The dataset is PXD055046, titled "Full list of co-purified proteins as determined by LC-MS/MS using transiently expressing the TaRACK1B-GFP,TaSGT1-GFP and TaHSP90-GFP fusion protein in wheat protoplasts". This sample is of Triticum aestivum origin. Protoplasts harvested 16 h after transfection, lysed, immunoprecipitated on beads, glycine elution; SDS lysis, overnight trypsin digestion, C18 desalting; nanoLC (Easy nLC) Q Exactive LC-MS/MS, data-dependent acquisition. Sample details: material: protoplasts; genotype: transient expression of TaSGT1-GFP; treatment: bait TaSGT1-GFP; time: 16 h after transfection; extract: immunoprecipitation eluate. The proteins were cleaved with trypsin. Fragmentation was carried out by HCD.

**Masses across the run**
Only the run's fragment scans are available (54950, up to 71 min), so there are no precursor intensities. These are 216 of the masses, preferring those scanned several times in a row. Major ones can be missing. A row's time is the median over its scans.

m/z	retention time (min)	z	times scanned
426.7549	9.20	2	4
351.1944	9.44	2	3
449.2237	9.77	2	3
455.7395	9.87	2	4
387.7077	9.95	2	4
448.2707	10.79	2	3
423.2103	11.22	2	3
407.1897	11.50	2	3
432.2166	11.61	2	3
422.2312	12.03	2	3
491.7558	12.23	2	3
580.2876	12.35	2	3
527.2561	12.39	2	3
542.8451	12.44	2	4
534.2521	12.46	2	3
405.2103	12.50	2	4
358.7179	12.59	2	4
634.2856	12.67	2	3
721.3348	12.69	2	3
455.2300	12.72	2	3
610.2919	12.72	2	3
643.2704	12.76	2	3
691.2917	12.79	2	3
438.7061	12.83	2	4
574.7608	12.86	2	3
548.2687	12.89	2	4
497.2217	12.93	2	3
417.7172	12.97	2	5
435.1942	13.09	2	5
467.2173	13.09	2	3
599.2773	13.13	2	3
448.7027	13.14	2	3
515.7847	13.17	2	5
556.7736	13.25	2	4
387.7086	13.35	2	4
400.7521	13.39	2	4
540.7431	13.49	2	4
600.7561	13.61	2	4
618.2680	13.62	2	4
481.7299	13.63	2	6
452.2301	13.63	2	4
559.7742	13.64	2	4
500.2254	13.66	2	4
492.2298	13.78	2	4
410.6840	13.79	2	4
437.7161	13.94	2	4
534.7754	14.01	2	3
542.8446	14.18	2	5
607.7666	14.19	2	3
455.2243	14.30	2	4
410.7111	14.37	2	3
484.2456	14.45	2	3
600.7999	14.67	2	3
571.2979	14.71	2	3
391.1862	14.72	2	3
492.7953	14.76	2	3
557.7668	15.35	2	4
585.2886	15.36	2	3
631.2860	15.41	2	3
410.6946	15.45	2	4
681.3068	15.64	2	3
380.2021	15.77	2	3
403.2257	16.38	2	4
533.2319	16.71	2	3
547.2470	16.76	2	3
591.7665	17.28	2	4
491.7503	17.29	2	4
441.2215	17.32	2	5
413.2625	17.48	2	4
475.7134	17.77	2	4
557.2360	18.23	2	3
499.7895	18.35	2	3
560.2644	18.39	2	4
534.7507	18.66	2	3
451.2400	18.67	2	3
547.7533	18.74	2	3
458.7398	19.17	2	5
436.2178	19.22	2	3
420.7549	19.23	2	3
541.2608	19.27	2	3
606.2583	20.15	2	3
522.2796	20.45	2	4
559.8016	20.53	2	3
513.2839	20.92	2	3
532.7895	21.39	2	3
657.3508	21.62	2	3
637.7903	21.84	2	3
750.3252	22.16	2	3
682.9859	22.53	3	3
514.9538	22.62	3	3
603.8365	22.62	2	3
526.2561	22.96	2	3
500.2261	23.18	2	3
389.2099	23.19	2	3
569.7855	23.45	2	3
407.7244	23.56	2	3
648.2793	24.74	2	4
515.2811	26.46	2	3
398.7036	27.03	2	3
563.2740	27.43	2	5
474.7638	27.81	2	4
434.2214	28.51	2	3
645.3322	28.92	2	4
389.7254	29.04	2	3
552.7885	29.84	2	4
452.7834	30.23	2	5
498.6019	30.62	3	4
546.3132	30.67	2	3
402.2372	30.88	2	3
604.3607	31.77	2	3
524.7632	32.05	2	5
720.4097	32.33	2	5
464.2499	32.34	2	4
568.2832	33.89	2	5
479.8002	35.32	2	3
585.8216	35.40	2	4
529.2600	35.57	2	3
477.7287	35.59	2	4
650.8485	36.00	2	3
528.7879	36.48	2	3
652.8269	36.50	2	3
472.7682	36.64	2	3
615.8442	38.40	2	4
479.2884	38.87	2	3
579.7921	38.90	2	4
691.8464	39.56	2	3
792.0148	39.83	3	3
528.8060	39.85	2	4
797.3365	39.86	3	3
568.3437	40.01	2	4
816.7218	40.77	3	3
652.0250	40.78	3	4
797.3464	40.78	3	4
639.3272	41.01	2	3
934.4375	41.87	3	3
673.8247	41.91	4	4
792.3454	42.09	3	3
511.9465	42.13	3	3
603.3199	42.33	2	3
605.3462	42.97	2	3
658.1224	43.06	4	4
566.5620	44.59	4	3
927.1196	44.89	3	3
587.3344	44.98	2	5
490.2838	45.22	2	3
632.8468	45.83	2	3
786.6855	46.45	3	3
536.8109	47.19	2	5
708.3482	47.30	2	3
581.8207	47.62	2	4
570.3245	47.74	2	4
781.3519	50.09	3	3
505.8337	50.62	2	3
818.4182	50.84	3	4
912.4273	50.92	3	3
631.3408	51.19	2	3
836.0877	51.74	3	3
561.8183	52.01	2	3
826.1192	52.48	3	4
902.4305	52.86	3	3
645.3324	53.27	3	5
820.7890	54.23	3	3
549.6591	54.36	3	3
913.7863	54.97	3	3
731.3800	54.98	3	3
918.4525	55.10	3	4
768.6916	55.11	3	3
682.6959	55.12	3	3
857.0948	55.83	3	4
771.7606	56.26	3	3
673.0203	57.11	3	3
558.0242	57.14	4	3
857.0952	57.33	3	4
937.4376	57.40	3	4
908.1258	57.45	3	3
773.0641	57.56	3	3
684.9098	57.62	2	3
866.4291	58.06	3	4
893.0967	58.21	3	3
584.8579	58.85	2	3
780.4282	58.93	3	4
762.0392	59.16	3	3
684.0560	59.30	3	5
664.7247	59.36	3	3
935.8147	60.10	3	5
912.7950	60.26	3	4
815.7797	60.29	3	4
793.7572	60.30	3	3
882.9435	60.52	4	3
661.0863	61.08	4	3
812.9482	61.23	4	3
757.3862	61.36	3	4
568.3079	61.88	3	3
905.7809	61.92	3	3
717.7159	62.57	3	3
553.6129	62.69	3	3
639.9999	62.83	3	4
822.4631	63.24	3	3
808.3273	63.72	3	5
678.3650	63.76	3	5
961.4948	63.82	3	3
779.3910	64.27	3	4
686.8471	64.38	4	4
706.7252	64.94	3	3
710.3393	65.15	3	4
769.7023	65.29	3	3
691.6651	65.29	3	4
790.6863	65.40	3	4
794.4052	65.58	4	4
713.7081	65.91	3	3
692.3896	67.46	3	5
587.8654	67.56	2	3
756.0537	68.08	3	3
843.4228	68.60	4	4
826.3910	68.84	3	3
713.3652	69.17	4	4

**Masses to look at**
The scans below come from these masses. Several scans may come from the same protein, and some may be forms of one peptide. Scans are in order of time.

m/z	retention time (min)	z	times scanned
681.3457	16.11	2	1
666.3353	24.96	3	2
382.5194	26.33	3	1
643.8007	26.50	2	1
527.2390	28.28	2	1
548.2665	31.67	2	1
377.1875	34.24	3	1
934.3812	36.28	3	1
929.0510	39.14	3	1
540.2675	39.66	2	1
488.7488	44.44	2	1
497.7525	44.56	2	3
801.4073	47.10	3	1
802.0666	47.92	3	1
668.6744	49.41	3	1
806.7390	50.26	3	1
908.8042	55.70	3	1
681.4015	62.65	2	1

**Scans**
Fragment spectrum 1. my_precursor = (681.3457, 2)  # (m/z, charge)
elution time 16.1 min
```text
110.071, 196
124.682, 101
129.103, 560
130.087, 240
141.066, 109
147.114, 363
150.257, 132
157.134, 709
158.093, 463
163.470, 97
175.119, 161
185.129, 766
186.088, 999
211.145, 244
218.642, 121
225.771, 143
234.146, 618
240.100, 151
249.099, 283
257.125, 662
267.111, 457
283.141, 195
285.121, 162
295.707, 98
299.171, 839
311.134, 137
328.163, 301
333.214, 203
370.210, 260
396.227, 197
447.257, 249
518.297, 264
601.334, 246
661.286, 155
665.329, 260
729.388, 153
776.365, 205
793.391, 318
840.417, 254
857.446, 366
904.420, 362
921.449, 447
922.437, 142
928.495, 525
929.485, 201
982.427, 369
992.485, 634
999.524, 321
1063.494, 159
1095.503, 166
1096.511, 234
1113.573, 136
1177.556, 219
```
Top hit: IANAAQQM(+15.99)ANVSK (very high, 99%)
Protein: Vacuolar protein sorting-associated protein 35 (CFC21_074105, A0A9R1HNI1)
Interpreted peaks: 186.088: internal AN, 299.171: b3, 185.129: b2, 157.134: a2, 257.125: internal QQ, 992.485: y9, 234.146: y2, 129.103: y1-H2O, 158.093: internal AN-CO, 921.449: y8, 857.446: y8-CH4SO, 147.114: y1, 904.420: y8-NH3, 999.524: y10-CH4SO, 793.391: y7, 328.163: internal AQQ, 518.297: y5, 370.210: b4, 665.329: y6, 447.257: y4, 601.334: y6-CH4SO, 130.087: y1-NH3, 1177.556: y11, 776.365: y7-NH3, 333.214: y3, 729.388: y7-CH4SO, 1113.573: y11-CH4SO

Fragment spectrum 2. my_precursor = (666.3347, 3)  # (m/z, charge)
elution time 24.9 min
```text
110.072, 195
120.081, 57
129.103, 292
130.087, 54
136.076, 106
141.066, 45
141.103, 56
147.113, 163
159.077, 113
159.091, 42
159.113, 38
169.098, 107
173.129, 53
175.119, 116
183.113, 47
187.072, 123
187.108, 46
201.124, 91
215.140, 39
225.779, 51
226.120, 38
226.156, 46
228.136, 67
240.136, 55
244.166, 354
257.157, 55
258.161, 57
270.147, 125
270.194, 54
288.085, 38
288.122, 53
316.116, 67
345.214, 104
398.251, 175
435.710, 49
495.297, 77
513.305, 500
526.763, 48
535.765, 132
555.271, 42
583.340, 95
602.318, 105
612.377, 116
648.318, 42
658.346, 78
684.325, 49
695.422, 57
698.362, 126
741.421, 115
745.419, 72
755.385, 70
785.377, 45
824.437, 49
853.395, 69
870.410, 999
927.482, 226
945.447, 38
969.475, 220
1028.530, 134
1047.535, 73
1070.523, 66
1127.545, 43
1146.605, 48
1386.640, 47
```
Top hit: RLQGQDGDVTGEEVPATPK (very high, 99%)
Protein: Vacuolar protein sorting-associated protein 35 (CFC21_074105, A0A9R1HNI1)
Interpreted peaks: 870.410: b8, 513.305: y5, 244.166: y2, 129.103: y1-H2O, 927.482: y9, 969.475: b9, 398.251: b3, 147.113: y1, 1028.530: y10, 535.765: b10²⁺, 698.362: b6, 270.147: internal PAT, 187.072: internal GE, 612.377: y6, 741.421: y7, 159.077: internal TG, 169.098: internal PA, 345.214: y3, 583.340: b5, 201.124: internal VT, 495.297: y5-H2O, 755.385: b7, 853.395: b8-NH3, 228.136: b4²⁺, 316.116: internal GEE, 1070.523: b10, 141.103: internal PA-CO, 257.157: y5²⁺, 130.087: y1-NH3, 270.194: b2, 288.122: internal TGE, 173.129: internal VT-CO, 684.325: b13-H2O²⁺, 435.710: b8²⁺, 526.763: b10-H2O²⁺, 183.113: internal VT-H2O, 226.156: y2-H2O, 141.066: internal TG-H2O, 1127.545: b11, 555.271: b11-H2O²⁺, 288.085: internal DGD

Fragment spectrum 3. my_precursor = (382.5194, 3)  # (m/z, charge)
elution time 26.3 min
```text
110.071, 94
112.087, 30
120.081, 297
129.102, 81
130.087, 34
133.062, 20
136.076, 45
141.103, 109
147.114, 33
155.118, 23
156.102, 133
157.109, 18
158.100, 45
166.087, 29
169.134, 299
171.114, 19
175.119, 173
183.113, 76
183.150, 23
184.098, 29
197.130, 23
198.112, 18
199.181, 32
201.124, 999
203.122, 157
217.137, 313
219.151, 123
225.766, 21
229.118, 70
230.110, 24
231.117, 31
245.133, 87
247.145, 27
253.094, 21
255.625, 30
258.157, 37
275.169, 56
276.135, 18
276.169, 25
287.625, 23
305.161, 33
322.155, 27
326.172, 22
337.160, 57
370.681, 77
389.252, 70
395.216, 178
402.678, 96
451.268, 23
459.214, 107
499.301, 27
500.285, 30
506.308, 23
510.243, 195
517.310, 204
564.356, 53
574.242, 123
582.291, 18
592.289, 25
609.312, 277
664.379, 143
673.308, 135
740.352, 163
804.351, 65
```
Top hit: DIIMVDHM(+15.99)R (very high, 99%)
Protein: Adenosylhomocysteinase (LOC123046944, A0A3B6CE27)
Interpreted peaks: 201.124: a2, 609.312: y5-CH4SO, 510.243: y4-CH4SO, 395.216: y3-CH4SO, 175.119: y1, 740.352: y6-CH4SO, 673.308: y5, 574.242: y4, 459.214: y3, 402.678: y6²⁺, 110.071: H immonium, 370.681: y6-CH4SO²⁺, 229.118: b2, 804.351: y6, 337.160: y5²⁺, 258.157: y2-CH4SO, 305.161: y5-CH4SO²⁺, 112.087: R-NH3 immonium, 255.625: y4-CH4SO²⁺, 322.155: y2, 230.110: y3²⁺, 287.625: y4²⁺, 157.109: y1-H2O, 198.112: y3-CH4SO²⁺

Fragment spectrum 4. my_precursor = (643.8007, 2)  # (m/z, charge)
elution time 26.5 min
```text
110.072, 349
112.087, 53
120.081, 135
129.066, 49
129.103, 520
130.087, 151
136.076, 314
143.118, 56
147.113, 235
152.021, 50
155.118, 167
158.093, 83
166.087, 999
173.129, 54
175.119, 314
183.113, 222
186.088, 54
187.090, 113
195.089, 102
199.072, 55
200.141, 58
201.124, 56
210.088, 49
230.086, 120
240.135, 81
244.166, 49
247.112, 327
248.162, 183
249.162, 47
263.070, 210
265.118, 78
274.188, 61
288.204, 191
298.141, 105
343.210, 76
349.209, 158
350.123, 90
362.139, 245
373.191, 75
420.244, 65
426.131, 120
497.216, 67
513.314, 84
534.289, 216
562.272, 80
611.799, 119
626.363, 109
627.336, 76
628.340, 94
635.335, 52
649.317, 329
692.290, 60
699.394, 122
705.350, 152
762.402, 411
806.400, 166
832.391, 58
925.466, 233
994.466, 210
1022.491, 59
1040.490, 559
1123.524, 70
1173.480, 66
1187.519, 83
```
Top hit: VM(+15.99)DYLDNATTK (very high, 99%)
Protein: Vacuolar protein sorting-associated protein 35 (CFC21_074105, A0A9R1HNI1)
Interpreted peaks: 1040.490: y9, 129.103: y1-H2O, 762.402: y7, 649.317: y6, 247.112: b2, 136.076: Y immonium, 362.139: b3, 147.113: y1, 925.466: y8, 183.113: b2-CH4SO, 534.289: y5, 248.162: y2, 349.209: y3, 130.087: y1-NH3, 426.131: internal M(+15.99)DY, 611.799: p-CH4SO²⁺, 298.141: b3-CH4SO, 1187.519: y10, 373.191: y7-NH3²⁺, 1123.524: y10-CH4SO, 420.244: y4

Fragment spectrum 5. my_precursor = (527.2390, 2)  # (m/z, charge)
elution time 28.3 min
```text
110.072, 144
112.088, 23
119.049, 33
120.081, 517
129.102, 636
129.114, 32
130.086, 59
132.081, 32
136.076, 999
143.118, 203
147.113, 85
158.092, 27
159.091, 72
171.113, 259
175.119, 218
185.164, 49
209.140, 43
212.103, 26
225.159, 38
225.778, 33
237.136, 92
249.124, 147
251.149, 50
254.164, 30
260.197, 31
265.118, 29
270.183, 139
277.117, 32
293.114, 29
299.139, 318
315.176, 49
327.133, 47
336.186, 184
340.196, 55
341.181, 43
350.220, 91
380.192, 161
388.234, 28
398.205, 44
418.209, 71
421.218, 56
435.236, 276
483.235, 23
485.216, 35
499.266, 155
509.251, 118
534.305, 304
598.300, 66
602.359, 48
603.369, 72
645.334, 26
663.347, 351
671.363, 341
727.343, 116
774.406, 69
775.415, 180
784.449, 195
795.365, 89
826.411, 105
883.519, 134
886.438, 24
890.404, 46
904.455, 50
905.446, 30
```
Top hit: YYELYM(+15.99)R (very high, 99%)
Protein: Vacuolar protein sorting-associated protein 35 (CFC21_074105, A0A9R1HNI1)
Interpreted peaks: 136.076: Y immonium, 663.347: y5-CH4SO, 299.139: a2, 175.119: y1, 727.343: y5, 826.411: y6-CH4SO, 598.300: y4, 421.218: y3-CH4SO, 327.133: b2, 890.404: y6, 485.216: y3, 129.114: R immonium, 158.092: y1-NH3, 112.088: R-NH3 immonium
Apparently also in the isolation window: AVVIHVPYR [z=2] - 171.113: b2, 270.183: b3, 435.236: y3, 534.305: y4, 671.363: y5, 784.449: y6, 883.519: y7

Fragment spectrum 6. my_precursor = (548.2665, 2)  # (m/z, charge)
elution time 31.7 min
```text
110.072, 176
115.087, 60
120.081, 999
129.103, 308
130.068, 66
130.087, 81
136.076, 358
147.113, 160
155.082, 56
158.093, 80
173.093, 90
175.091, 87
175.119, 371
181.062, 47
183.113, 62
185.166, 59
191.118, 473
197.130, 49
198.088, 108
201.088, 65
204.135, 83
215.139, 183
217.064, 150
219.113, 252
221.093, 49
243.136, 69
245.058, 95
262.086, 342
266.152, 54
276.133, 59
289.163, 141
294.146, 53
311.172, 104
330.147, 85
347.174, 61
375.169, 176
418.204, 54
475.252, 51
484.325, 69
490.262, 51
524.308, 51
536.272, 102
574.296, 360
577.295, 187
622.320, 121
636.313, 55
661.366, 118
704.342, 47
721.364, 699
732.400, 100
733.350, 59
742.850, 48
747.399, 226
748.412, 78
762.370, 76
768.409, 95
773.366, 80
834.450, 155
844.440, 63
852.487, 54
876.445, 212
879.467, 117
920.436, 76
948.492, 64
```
Top hit: M(+15.99)NIFGVENR (very high, 99%)
Protein: Vacuolar protein sorting-associated protein 35 (CFC21_074105, A0A9R1HNI1)
Interpreted peaks: 120.081: F immonium, 721.364: y6, 175.119: y1, 574.296: y5, 262.086: b2, 375.169: b3, 834.450: y7, 289.163: y2, 198.088: b2-CH4SO, 311.172: b3-CH4SO, 245.058: b2-NH3, 158.093: y1-NH3, 948.492: y8, 347.174: a3, 418.204: y3, 704.342: y6-NH3
Apparently also in the isolation window: AFEGISVSER [z=2] - 219.113: b2, 490.262: y4, 577.295: y5, 747.399: y7, 876.445: y8, 920.436: b9

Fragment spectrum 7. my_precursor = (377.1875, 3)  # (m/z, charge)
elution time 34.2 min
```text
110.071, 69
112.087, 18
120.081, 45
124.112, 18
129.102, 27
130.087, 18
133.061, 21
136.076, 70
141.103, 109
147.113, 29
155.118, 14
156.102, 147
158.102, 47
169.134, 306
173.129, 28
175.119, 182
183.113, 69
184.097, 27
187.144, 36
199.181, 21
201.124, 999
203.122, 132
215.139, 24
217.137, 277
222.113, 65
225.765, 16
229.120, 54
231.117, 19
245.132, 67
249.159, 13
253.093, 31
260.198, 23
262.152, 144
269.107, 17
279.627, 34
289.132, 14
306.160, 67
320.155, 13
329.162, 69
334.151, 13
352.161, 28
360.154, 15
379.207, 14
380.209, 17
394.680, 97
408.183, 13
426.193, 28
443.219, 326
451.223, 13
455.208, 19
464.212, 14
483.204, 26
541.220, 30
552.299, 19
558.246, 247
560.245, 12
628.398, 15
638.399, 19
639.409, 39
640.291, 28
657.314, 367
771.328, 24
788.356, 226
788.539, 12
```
Relative to scan 3, this peptide measures about 16.00 Da lighter. Shared peaks include that scan's b2 and y1. Shifted by that mass, divided by the ion's charge: that scan's y2 to 306.160, y3 to 443.219, y3²⁺ to 222.113, y4 to 558.246, y4²⁺ to 279.627.
Top hit: DIIMVDHMR (very high, 99%)
Protein: Adenosylhomocysteinase (LOC123046944, A0A3B6CE27)
Interpreted peaks: 201.124: a2, 657.314: y5, 443.219: y3, 217.137: internal IM-CO, 558.246: y4, 788.356: y6, 175.119: y1, 203.122: internal MV-CO, 394.680: y6²⁺, 329.162: y5²⁺, 110.071: H immonium, 245.132: internal IM, 306.160: y2, 222.113: y3²⁺, 229.120: b2, 279.627: y4²⁺, 253.093: internal DH, 541.220: y4-NH3, 426.193: y3-NH3, 352.161: internal VDH, 640.291: y5-NH3, 483.204: internal MVDH, 771.328: y6-NH3, 231.117: internal MV, 112.087: R-NH3 immonium, 269.107: internal HM, 289.132: y2-NH3, 320.155: y5-H2O²⁺, 451.223: y7²⁺

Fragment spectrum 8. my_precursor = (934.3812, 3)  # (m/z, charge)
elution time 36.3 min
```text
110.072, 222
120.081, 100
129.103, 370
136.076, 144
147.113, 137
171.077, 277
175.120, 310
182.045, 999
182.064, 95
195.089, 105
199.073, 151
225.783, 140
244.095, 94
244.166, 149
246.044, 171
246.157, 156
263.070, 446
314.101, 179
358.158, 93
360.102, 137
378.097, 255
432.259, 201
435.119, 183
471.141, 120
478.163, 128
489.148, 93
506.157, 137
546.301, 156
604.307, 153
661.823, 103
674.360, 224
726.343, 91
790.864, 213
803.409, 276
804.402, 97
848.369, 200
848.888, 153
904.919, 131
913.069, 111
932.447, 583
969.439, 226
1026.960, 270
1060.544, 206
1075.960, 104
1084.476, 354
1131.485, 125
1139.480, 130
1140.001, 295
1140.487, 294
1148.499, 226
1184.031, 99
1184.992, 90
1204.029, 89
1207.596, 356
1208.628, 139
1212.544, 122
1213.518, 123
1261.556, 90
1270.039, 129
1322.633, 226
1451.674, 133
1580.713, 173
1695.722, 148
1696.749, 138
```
Top hit: DM(+15.99)DGAQDDELDEEDFKEEQNSVAR (very high, 99%)
Protein: Vacuolar protein sorting-associated protein 35 (CFC21_074105, A0A9R1HNI1)
Interpreted peaks: 932.447: y8, 263.070: b2, 1207.596: y10, 1084.476: y18²⁺, 175.120: y1, 1140.001: y19-NH3²⁺, 803.409: y7, 1026.960: y17²⁺, 378.097: b3, 969.439: y16²⁺, 1148.499: y19²⁺, 1322.633: y11, 674.360: y6, 790.864: y13²⁺, 1060.544: y9, 432.259: y4, 848.369: y14²⁺, 435.119: b4, 314.101: b3-CH4SO, 1580.713: y13, 546.301: y5, 246.157: y2, 604.307: y10²⁺, 199.073: b2-CH4SO, 360.102: internal DDE, 506.157: b5, 1451.674: y12, 904.919: y15²⁺, 1139.480: y19-H2O²⁺, 1270.039: y22²⁺, 478.163: a5, 1212.544: y21²⁺, 1075.960: y18-NH3²⁺, 661.823: y11²⁺, 120.081: F immonium, 1184.031: y20²⁺, 244.095: internal QD, 489.148: internal DEED, 726.343: y12²⁺, 1204.029: y21-NH3²⁺

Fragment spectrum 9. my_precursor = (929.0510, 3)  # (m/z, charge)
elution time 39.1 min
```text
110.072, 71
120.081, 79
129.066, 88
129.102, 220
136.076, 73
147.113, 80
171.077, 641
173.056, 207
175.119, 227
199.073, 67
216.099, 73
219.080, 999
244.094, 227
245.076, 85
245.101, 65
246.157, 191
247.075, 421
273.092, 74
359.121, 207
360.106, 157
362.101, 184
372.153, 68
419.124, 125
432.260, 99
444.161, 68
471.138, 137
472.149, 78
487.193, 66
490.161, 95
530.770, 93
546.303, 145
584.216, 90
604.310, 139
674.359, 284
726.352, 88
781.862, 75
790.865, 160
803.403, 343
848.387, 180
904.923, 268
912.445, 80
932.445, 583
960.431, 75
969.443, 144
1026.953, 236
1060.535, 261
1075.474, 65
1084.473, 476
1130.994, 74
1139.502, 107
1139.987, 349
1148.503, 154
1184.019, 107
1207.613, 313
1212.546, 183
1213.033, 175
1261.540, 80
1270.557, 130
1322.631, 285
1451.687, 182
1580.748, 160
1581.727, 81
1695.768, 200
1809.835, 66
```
Relative to scan 8, the neutral mass is about 15.99 Da lighter. The peaks in common include that scan's y14²⁺, y15²⁺, y16²⁺, y17²⁺, y18²⁺, y19²⁺, y20²⁺ and y21²⁺. Shifted by that mass: scan 8's b2 to 247.075, b3 to 362.101, b4 to 419.124, b5 to 490.161.
Top hit: DMDGAQDDELDEEDFKEEQNSVAR (very high, 99%)
Protein: Vacuolar protein sorting-associated protein 35 (CFC21_074105, A0A9R1HNI1)
Interpreted peaks: 219.080: a2, 932.445: y8, 1084.473: y18²⁺, 247.075: b2, 1139.987: y19-NH3²⁺, 803.403: y7, 1207.613: y10, 1322.631: y11, 674.359: y6, 904.923: y15²⁺, 1060.535: y9, 1026.953: y17²⁺, 175.119: y1, 244.094: internal QD, 173.056: internal DG, 359.121: internal QDD, 1695.768: y14, 246.157: y2, 362.101: b3, 1212.546: y21²⁺, 1451.687: y12, 848.387: y14²⁺, 790.865: y13²⁺, 1580.748: y13, 360.106: internal DDE, 1148.503: y19²⁺, 546.303: y5, 969.443: y16²⁺, 604.310: y10²⁺, 419.124: b4, 1139.502: y19-H2O²⁺, 1184.019: y20²⁺, 432.260: y4, 490.161: b5, 530.770: y9²⁺, 726.352: y12²⁺, 129.066: internal GA, 245.076: internal DE, 1261.540: y22-NH3²⁺, 120.081: F immonium, 472.149: b5-H2O, 781.862: y13-H2O²⁺, 960.431: y16-H2O²⁺, 216.099: internal QD-CO, 372.153: internal EQN, 1075.474: y18-H2O²⁺

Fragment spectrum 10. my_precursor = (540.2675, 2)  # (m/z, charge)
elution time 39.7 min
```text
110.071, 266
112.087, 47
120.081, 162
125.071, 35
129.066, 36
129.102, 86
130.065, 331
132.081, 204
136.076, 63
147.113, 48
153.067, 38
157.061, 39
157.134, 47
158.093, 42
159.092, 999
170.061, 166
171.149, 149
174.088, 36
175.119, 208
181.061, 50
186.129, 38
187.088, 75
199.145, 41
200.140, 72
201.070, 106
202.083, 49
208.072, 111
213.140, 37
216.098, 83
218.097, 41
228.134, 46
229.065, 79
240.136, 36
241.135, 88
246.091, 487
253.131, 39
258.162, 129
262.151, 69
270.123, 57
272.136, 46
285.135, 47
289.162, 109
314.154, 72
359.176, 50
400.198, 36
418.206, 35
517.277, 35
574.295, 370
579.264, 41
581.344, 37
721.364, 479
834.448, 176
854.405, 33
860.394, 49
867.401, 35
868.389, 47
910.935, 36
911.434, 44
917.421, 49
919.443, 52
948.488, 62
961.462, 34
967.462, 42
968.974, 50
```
Relative to scan 6, this peptide measures about 16.00 Da lighter. The peaks in common include scan 6's y1, y2, y3, y5, y6, y7 and y8. Moved by the same mass: that scan's b2 to 246.091, b3 to 359.176.
Top hit: MNIFGVENR (very high, 99%)
Protein: Vacuolar protein sorting-associated protein 35 (CFC21_074105, A0A9R1HNI1)
Interpreted peaks: 246.091: b2, 721.364: y6, 574.295: y5, 175.119: y1, 834.448: y7, 120.081: F immonium, 289.162: y2, 229.065: b2-NH3, 948.488: y8, 359.176: b3, 112.087: R-NH3 immonium, 272.136: y2-NH3, 158.093: y1-NH3, 218.097: a2, 400.198: y3-H2O, 418.206: y3, 517.277: y4

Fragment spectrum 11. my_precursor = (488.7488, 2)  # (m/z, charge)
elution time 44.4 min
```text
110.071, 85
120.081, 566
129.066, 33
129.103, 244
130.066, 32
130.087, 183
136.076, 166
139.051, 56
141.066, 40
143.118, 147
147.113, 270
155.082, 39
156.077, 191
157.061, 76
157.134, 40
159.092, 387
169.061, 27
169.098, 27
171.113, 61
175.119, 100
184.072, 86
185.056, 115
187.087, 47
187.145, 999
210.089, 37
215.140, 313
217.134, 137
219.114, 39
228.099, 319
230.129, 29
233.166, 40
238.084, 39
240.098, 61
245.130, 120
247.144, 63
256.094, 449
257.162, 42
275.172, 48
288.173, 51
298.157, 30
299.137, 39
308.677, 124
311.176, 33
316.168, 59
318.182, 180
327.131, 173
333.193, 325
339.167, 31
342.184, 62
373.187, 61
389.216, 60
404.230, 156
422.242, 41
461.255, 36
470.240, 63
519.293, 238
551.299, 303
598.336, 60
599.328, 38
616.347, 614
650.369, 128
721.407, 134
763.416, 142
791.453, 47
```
Top hit: D(-18.01)SAAVFAWK (low, 50%); DS(-18.01)AAVFAWK (very low, 35%)
Same sequence; the site is what is uncertain.
Protein: Adenosylhomocysteinase (LOC123046944, A0A3B6CE27)
Interpreted peaks, taking the likeliest candidate: 120.081: F immonium, 256.094: b3, 159.092: W immonium, 333.193: y2, 228.099: a3, 551.299: y4, 147.113: y1, 129.103: y1-H2O, 130.087: y1-NH3, 318.182: internal AVF, 327.131: b4, 404.230: y3, 143.118: internal AV-CO, 721.407: y6, 650.369: y5, 185.056: b2, 157.061: a2, 247.144: internal VF, 171.113: internal AV, 316.168: y2-NH3, 219.114: internal FA, 299.137: a4, 238.084: b3-H2O

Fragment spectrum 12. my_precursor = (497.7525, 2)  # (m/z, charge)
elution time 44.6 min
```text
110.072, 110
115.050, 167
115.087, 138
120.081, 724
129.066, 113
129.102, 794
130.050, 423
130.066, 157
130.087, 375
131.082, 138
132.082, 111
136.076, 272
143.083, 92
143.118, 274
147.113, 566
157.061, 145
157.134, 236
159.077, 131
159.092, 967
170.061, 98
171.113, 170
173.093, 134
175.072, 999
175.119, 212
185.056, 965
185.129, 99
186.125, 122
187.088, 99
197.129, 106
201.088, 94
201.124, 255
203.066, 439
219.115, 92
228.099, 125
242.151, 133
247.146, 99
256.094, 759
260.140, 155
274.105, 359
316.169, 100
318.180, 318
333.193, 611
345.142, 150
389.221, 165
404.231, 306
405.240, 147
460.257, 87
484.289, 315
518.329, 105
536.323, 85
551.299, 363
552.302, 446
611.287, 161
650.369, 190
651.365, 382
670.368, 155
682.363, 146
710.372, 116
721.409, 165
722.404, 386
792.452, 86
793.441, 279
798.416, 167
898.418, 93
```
Top hit: DSAAVFAWK (very high, 99%)
Protein: Adenosylhomocysteinase (LOC123046944, A0A3B6CE27)
Interpreted peaks: 175.072: a2, 159.092: W immonium, 185.056: b2-H2O, 129.102: y1-H2O, 256.094: b3-H2O, 120.081: F immonium, 333.193: y2, 147.113: y1, 203.066: b2, 130.087: y1-NH3, 551.299: y4, 274.105: b3, 318.180: internal AVF, 404.231: y3, 143.118: internal AV-CO, 650.369: y5, 171.113: internal AV, 389.221: internal AAVF, 721.409: y6, 345.142: b4, 115.087: internal AA-CO, 131.082: internal SA-CO, 242.151: internal AAV, 159.077: internal SA, 316.169: y2-NH3, 247.146: internal VF, 143.083: internal AA, 219.115: internal FA

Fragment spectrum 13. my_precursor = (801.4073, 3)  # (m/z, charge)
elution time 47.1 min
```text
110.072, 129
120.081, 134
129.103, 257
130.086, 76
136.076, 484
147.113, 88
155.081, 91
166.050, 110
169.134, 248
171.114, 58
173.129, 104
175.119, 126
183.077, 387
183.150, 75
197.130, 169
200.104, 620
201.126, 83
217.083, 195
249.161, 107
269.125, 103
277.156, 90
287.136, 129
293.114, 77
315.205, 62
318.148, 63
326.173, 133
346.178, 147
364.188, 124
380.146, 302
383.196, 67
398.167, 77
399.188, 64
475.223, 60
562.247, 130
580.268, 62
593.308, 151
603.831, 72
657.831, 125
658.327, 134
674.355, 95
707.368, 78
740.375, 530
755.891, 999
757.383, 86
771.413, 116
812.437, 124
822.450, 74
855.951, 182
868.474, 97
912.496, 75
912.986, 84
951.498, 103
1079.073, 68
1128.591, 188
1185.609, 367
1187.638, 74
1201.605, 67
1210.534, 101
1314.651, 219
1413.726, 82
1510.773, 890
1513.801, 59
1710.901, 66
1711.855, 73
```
Top hit: AQSEYISIPVEGPYKPAAYRY (very high, 99%)
Protein: Adenosylhomocysteinase (LOC123046944, A0A3B6CE27)
Interpreted peaks: 755.891: y13²⁺, 1510.773: y13, 200.104: b2, 740.375: y6, 136.076: Y immonium, 183.077: b2-NH3, 1185.609: y10, 380.146: internal SEY, 169.134: internal PV-CO, 1314.651: y11, 217.083: internal SE, 1128.591: y9, 855.951: y15²⁺, 197.130: internal PV, 593.308: y10²⁺, 346.178: internal YIS-H2O, 658.327: y11²⁺ 13C, 326.173: internal PVE, 287.136: b3, 657.831: y11²⁺, 364.188: internal YIS, 812.437: y14²⁺, 249.161: internal YI-CO, 173.129: internal IS-CO, 269.125: b3-H2O, 951.498: b18²⁺, 868.474: y7, 155.081: internal GP, 277.156: internal YI, 201.126: internal IS, 1413.726: y12, 707.368: y12²⁺, 293.114: internal EY, 398.167: b4-H2O, 912.496: y16²⁺, 1201.605: p²⁺, 383.196: internal PVEG, 1710.901: y15, 318.148: internal GPY

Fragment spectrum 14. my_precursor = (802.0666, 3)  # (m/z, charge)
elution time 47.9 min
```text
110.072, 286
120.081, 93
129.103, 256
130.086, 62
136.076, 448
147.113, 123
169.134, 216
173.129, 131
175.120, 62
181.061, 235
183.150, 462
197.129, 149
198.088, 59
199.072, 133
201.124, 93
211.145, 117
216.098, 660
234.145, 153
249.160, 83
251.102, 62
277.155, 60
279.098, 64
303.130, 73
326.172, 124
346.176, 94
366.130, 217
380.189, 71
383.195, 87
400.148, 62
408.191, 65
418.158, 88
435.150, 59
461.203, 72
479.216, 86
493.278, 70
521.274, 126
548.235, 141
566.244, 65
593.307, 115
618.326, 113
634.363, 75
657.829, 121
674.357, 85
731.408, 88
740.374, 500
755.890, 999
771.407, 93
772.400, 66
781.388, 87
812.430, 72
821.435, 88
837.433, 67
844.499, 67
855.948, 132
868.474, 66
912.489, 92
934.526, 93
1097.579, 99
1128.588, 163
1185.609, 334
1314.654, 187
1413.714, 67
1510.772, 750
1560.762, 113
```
Top hit: SQSDYISIPVEGPYKPAAYRY (very high, 99%)
Protein: a variant or close relative of Adenosylhomocysteinase (LOC123046944, A0A3B6CE27)
Interpreted peaks: 755.890: y13²⁺, 1510.772: y13, 216.098: b2, 740.374: y6, 183.150: internal IP-CO, 136.076: Y immonium, 1185.609: y10, 366.130: internal SDY, 169.134: internal PV-CO, 1314.654: y11, 1128.588: y9, 197.129: internal PV, 199.072: b2-NH3, 855.948: y15²⁺, 173.129: internal IS-CO, 326.172: internal PVE, 657.829: y11²⁺, 211.145: internal IP, 593.307: y10²⁺, 201.124: internal IS, 912.489: y16²⁺, 418.158: b4, 383.195: internal PVEG, 479.216: internal SDYI, 249.160: internal YI-CO, 303.130: b3, 812.430: y14²⁺, 1413.714: y12, 868.474: y7, 279.098: internal DY, 251.102: internal DY-CO, 400.148: b4-H2O, 277.155: internal YI, 198.088: b2-H2O

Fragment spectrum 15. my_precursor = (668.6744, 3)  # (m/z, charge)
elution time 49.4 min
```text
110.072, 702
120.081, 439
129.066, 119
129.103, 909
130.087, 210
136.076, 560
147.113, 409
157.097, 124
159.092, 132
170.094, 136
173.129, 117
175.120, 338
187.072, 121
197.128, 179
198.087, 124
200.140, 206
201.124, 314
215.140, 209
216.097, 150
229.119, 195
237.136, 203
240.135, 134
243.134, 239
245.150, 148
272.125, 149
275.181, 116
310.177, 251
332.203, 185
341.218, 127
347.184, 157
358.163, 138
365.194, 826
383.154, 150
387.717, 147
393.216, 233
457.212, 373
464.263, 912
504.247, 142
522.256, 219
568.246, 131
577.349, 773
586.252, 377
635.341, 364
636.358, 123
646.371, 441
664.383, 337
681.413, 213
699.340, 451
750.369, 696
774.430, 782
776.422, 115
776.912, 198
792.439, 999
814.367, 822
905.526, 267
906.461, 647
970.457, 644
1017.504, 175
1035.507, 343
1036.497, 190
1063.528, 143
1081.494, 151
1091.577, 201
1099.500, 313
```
Top hit: NLHVLSQIEGVDLEM(+15.99)YK (very high, 99%)
Protein: Vacuolar protein sorting-associated protein 35 (CFC21_074105, A0A9R1HNI1)
Interpreted peaks: 792.439: b7, 464.263: b4, 129.103: y1-H2O, 365.194: b3, 814.367: y6, 774.430: b7-H2O, 577.349: b5, 110.072: H immonium, 750.369: y6-CH4SO, 906.461: y8-CH4SO, 970.457: y8, 136.076: Y immonium, 699.340: y5, 646.371: b6-H2O, 147.113: y1, 586.252: y4, 457.212: y3, 635.341: y5-CH4SO, 1035.507: y9-CH4SO, 664.383: b6, 201.124: internal LS, 1099.500: y9, 905.526: b8, 310.177: y2, 243.134: internal IE, 393.216: y3-CH4SO, 522.256: y4-CH4SO, 130.087: y1-NH3, 215.140: internal IE-CO, 200.140: a2, 237.136: internal HV, 1091.577: b10, 229.119: internal DL, 347.184: b3-H2O, 1081.494: y9-H2O, 216.097: internal SQ, 272.125: internal GVD, 387.717: b7-H2O²⁺, 358.163: internal DLE, 568.246: y4-H2O, 157.097: internal GV, 198.087: internal SQ-H2O, 187.072: internal EG, 173.129: internal LS-CO

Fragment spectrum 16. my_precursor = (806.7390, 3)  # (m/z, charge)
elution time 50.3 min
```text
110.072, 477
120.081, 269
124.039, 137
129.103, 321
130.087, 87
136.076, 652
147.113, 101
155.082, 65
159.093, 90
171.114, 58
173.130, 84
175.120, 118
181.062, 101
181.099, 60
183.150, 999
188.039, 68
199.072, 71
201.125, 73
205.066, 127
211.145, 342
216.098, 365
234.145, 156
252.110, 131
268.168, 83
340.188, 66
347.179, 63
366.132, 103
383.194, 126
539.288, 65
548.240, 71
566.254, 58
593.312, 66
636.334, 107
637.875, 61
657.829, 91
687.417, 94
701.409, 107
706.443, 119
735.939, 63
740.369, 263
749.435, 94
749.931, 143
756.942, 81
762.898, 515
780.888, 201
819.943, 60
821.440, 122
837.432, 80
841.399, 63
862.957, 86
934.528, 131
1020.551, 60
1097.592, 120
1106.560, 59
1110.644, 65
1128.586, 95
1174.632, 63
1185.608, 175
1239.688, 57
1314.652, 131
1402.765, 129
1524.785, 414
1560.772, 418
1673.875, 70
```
Top hit: SQSDYISIPIEGPYKPAAYRY (high, 90%)
Protein: a variant or close relative of Adenosylhomocysteinase (LOC123046944, A0A3B6CE27)
Interpreted peaks: 136.076: Y immonium, 762.898: y13²⁺, 1524.785: y13, 216.098: b2, 740.369: y6, 1185.608: y10, 1314.652: y11, 366.132: internal SDY, 1128.586: y9, 657.829: y11²⁺, 862.957: y15²⁺, 199.072: b2-NH3, 340.188: internal PIE, 593.312: y10²⁺

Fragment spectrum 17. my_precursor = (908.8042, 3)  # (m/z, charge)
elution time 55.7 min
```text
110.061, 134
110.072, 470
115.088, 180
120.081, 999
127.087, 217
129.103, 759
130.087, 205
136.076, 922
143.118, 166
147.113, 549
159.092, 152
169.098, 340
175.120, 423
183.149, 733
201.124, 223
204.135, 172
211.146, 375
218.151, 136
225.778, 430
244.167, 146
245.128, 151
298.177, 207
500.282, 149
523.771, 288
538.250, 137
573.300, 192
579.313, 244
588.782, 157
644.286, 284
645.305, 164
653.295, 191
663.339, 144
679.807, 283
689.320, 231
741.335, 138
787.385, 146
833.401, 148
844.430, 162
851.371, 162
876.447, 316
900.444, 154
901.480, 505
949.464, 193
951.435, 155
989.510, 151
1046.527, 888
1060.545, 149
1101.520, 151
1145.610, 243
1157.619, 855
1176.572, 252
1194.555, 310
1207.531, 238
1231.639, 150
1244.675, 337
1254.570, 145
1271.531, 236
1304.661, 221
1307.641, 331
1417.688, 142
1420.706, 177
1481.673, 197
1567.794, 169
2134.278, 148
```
Top hit: RLYQMQESGTLLFPAINVNDSVTK (high, 90%)
Protein: Adenosylhomocysteinase (LOC123046944, A0A3B6CE27)
Interpreted peaks: 120.081: F immonium, 136.076: Y immonium, 1157.619: y11, 129.103: y1-H2O, 147.113: y1, 1307.641: b11, 876.447: y8, 1194.555: b10, 579.313: y11²⁺, 1304.661: y12, 127.087: b2-NH3²⁺, 130.087: y1-NH3, 949.464: b7, 1420.706: b12, 1567.794: b13, 588.782: b10-H2O²⁺, 989.510: y9, 1060.545: y10, 663.339: y6, 538.250: b9-H2O²⁺

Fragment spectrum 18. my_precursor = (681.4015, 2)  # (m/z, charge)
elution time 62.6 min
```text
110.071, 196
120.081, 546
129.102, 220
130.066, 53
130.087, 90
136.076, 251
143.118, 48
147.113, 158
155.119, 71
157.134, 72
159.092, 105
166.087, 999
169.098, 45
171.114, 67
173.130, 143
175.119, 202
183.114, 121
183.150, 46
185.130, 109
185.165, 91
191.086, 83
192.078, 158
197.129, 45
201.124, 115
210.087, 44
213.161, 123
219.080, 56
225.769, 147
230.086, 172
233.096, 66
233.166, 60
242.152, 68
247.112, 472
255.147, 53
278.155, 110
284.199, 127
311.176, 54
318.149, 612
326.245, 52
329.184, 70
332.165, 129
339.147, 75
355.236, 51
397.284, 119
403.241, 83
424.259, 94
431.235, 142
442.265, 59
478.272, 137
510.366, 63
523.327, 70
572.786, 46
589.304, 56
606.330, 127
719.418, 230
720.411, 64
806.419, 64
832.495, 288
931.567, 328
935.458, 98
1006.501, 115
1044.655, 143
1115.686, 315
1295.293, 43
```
Top hit: VM(+15.99)ALVIIQSIMK (very high, 99%)
Protein: Vacuolar protein sorting-associated protein 35 (CFC21_074105, A0A9R1HNI1)
Interpreted peaks: 318.149: b3, 247.112: b2, 931.567: y8, 1115.686: y10, 832.495: y7, 719.418: y6, 129.102: y1-H2O, 147.113: y1, 1044.655: y9, 431.235: b4, 478.272: y4, 332.165: internal M(+15.99)AL, 606.330: y5, 284.199: internal ALV, 183.114: b2-CH4SO, 397.284: internal ALVI, 278.155: y2, 130.087: y1-NH3, 403.241: a4, 329.184: internal IQS, 442.265: internal IIQS, 589.304: y5-NH3, 326.245: internal LVI, 355.236: internal IIQ

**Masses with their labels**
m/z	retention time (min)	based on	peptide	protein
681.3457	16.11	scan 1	IANAAQQM(+15.99)ANVSK	Vacuolar protein sorting-associated protein 35 (A0A9R1HNI1)
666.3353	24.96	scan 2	RLQGQDGDVTGEEVPATPK	Vacuolar protein sorting-associated protein 35 (A0A9R1HNI1)
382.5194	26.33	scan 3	DIIMVDHM(+15.99)R	Adenosylhomocysteinase (A0A3B6CE27)
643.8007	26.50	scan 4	VM(+15.99)DYLDNATTK	Vacuolar protein sorting-associated protein 35 (A0A9R1HNI1)
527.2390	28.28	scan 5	YYELYM(+15.99)R	Vacuolar protein sorting-associated protein 35 (A0A9R1HNI1)
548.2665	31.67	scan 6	M(+15.99)NIFGVENR	Vacuolar protein sorting-associated protein 35 (A0A9R1HNI1)
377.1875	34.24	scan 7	DIIMVDHMR	Adenosylhomocysteinase (A0A3B6CE27)
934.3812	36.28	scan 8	DM(+15.99)DGAQDDELDEEDFKEEQNSVAR	Vacuolar protein sorting-associated protein 35 (A0A9R1HNI1)
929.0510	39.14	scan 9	DMDGAQDDELDEEDFKEEQNSVAR	Vacuolar protein sorting-associated protein 35 (A0A9R1HNI1)
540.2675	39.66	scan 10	MNIFGVENR	Vacuolar protein sorting-associated protein 35 (A0A9R1HNI1)
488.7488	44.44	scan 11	D(-18.01)SAAVFAWK (site uncertain)	Adenosylhomocysteinase (A0A3B6CE27)
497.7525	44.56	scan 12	DSAAVFAWK	Adenosylhomocysteinase (A0A3B6CE27)
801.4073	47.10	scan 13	AQSEYISIPVEGPYKPAAYRY	Adenosylhomocysteinase (A0A3B6CE27)
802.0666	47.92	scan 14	SQSDYISIPVEGPYKPAAYRY	a variant or close relative of Adenosylhomocysteinase (A0A3B6CE27)
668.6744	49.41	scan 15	NLHVLSQIEGVDLEM(+15.99)YK	Vacuolar protein sorting-associated protein 35 (A0A9R1HNI1)
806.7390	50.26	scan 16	SQSDYISIPIEGPYKPAAYRY	a variant or close relative of Adenosylhomocysteinase (A0A3B6CE27)
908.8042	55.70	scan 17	RLYQMQESGTLLFPAINVNDSVTK	Adenosylhomocysteinase (A0A3B6CE27)
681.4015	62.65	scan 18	VM(+15.99)ALVIIQSIMK	Vacuolar protein sorting-associated protein 35 (A0A9R1HNI1)

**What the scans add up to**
- Scans 1, 2, 4, 5, 6, 8, 9, 10, 15 and 18: 8 peptides of Vacuolar protein sorting-associated protein 35 (CFC21_074105, A0A9R1HNI1). These scans cover residues 151-157, 311-327, 510-532, 556-579, 628-646, 723-731 and 786-798 of its 883 residues.
- Scans 3, 7, 11, 12, 13, 14, 16 and 17: 6 peptides of Adenosylhomocysteinase (LOC123046944, A0A3B6CE27) or of its close relatives.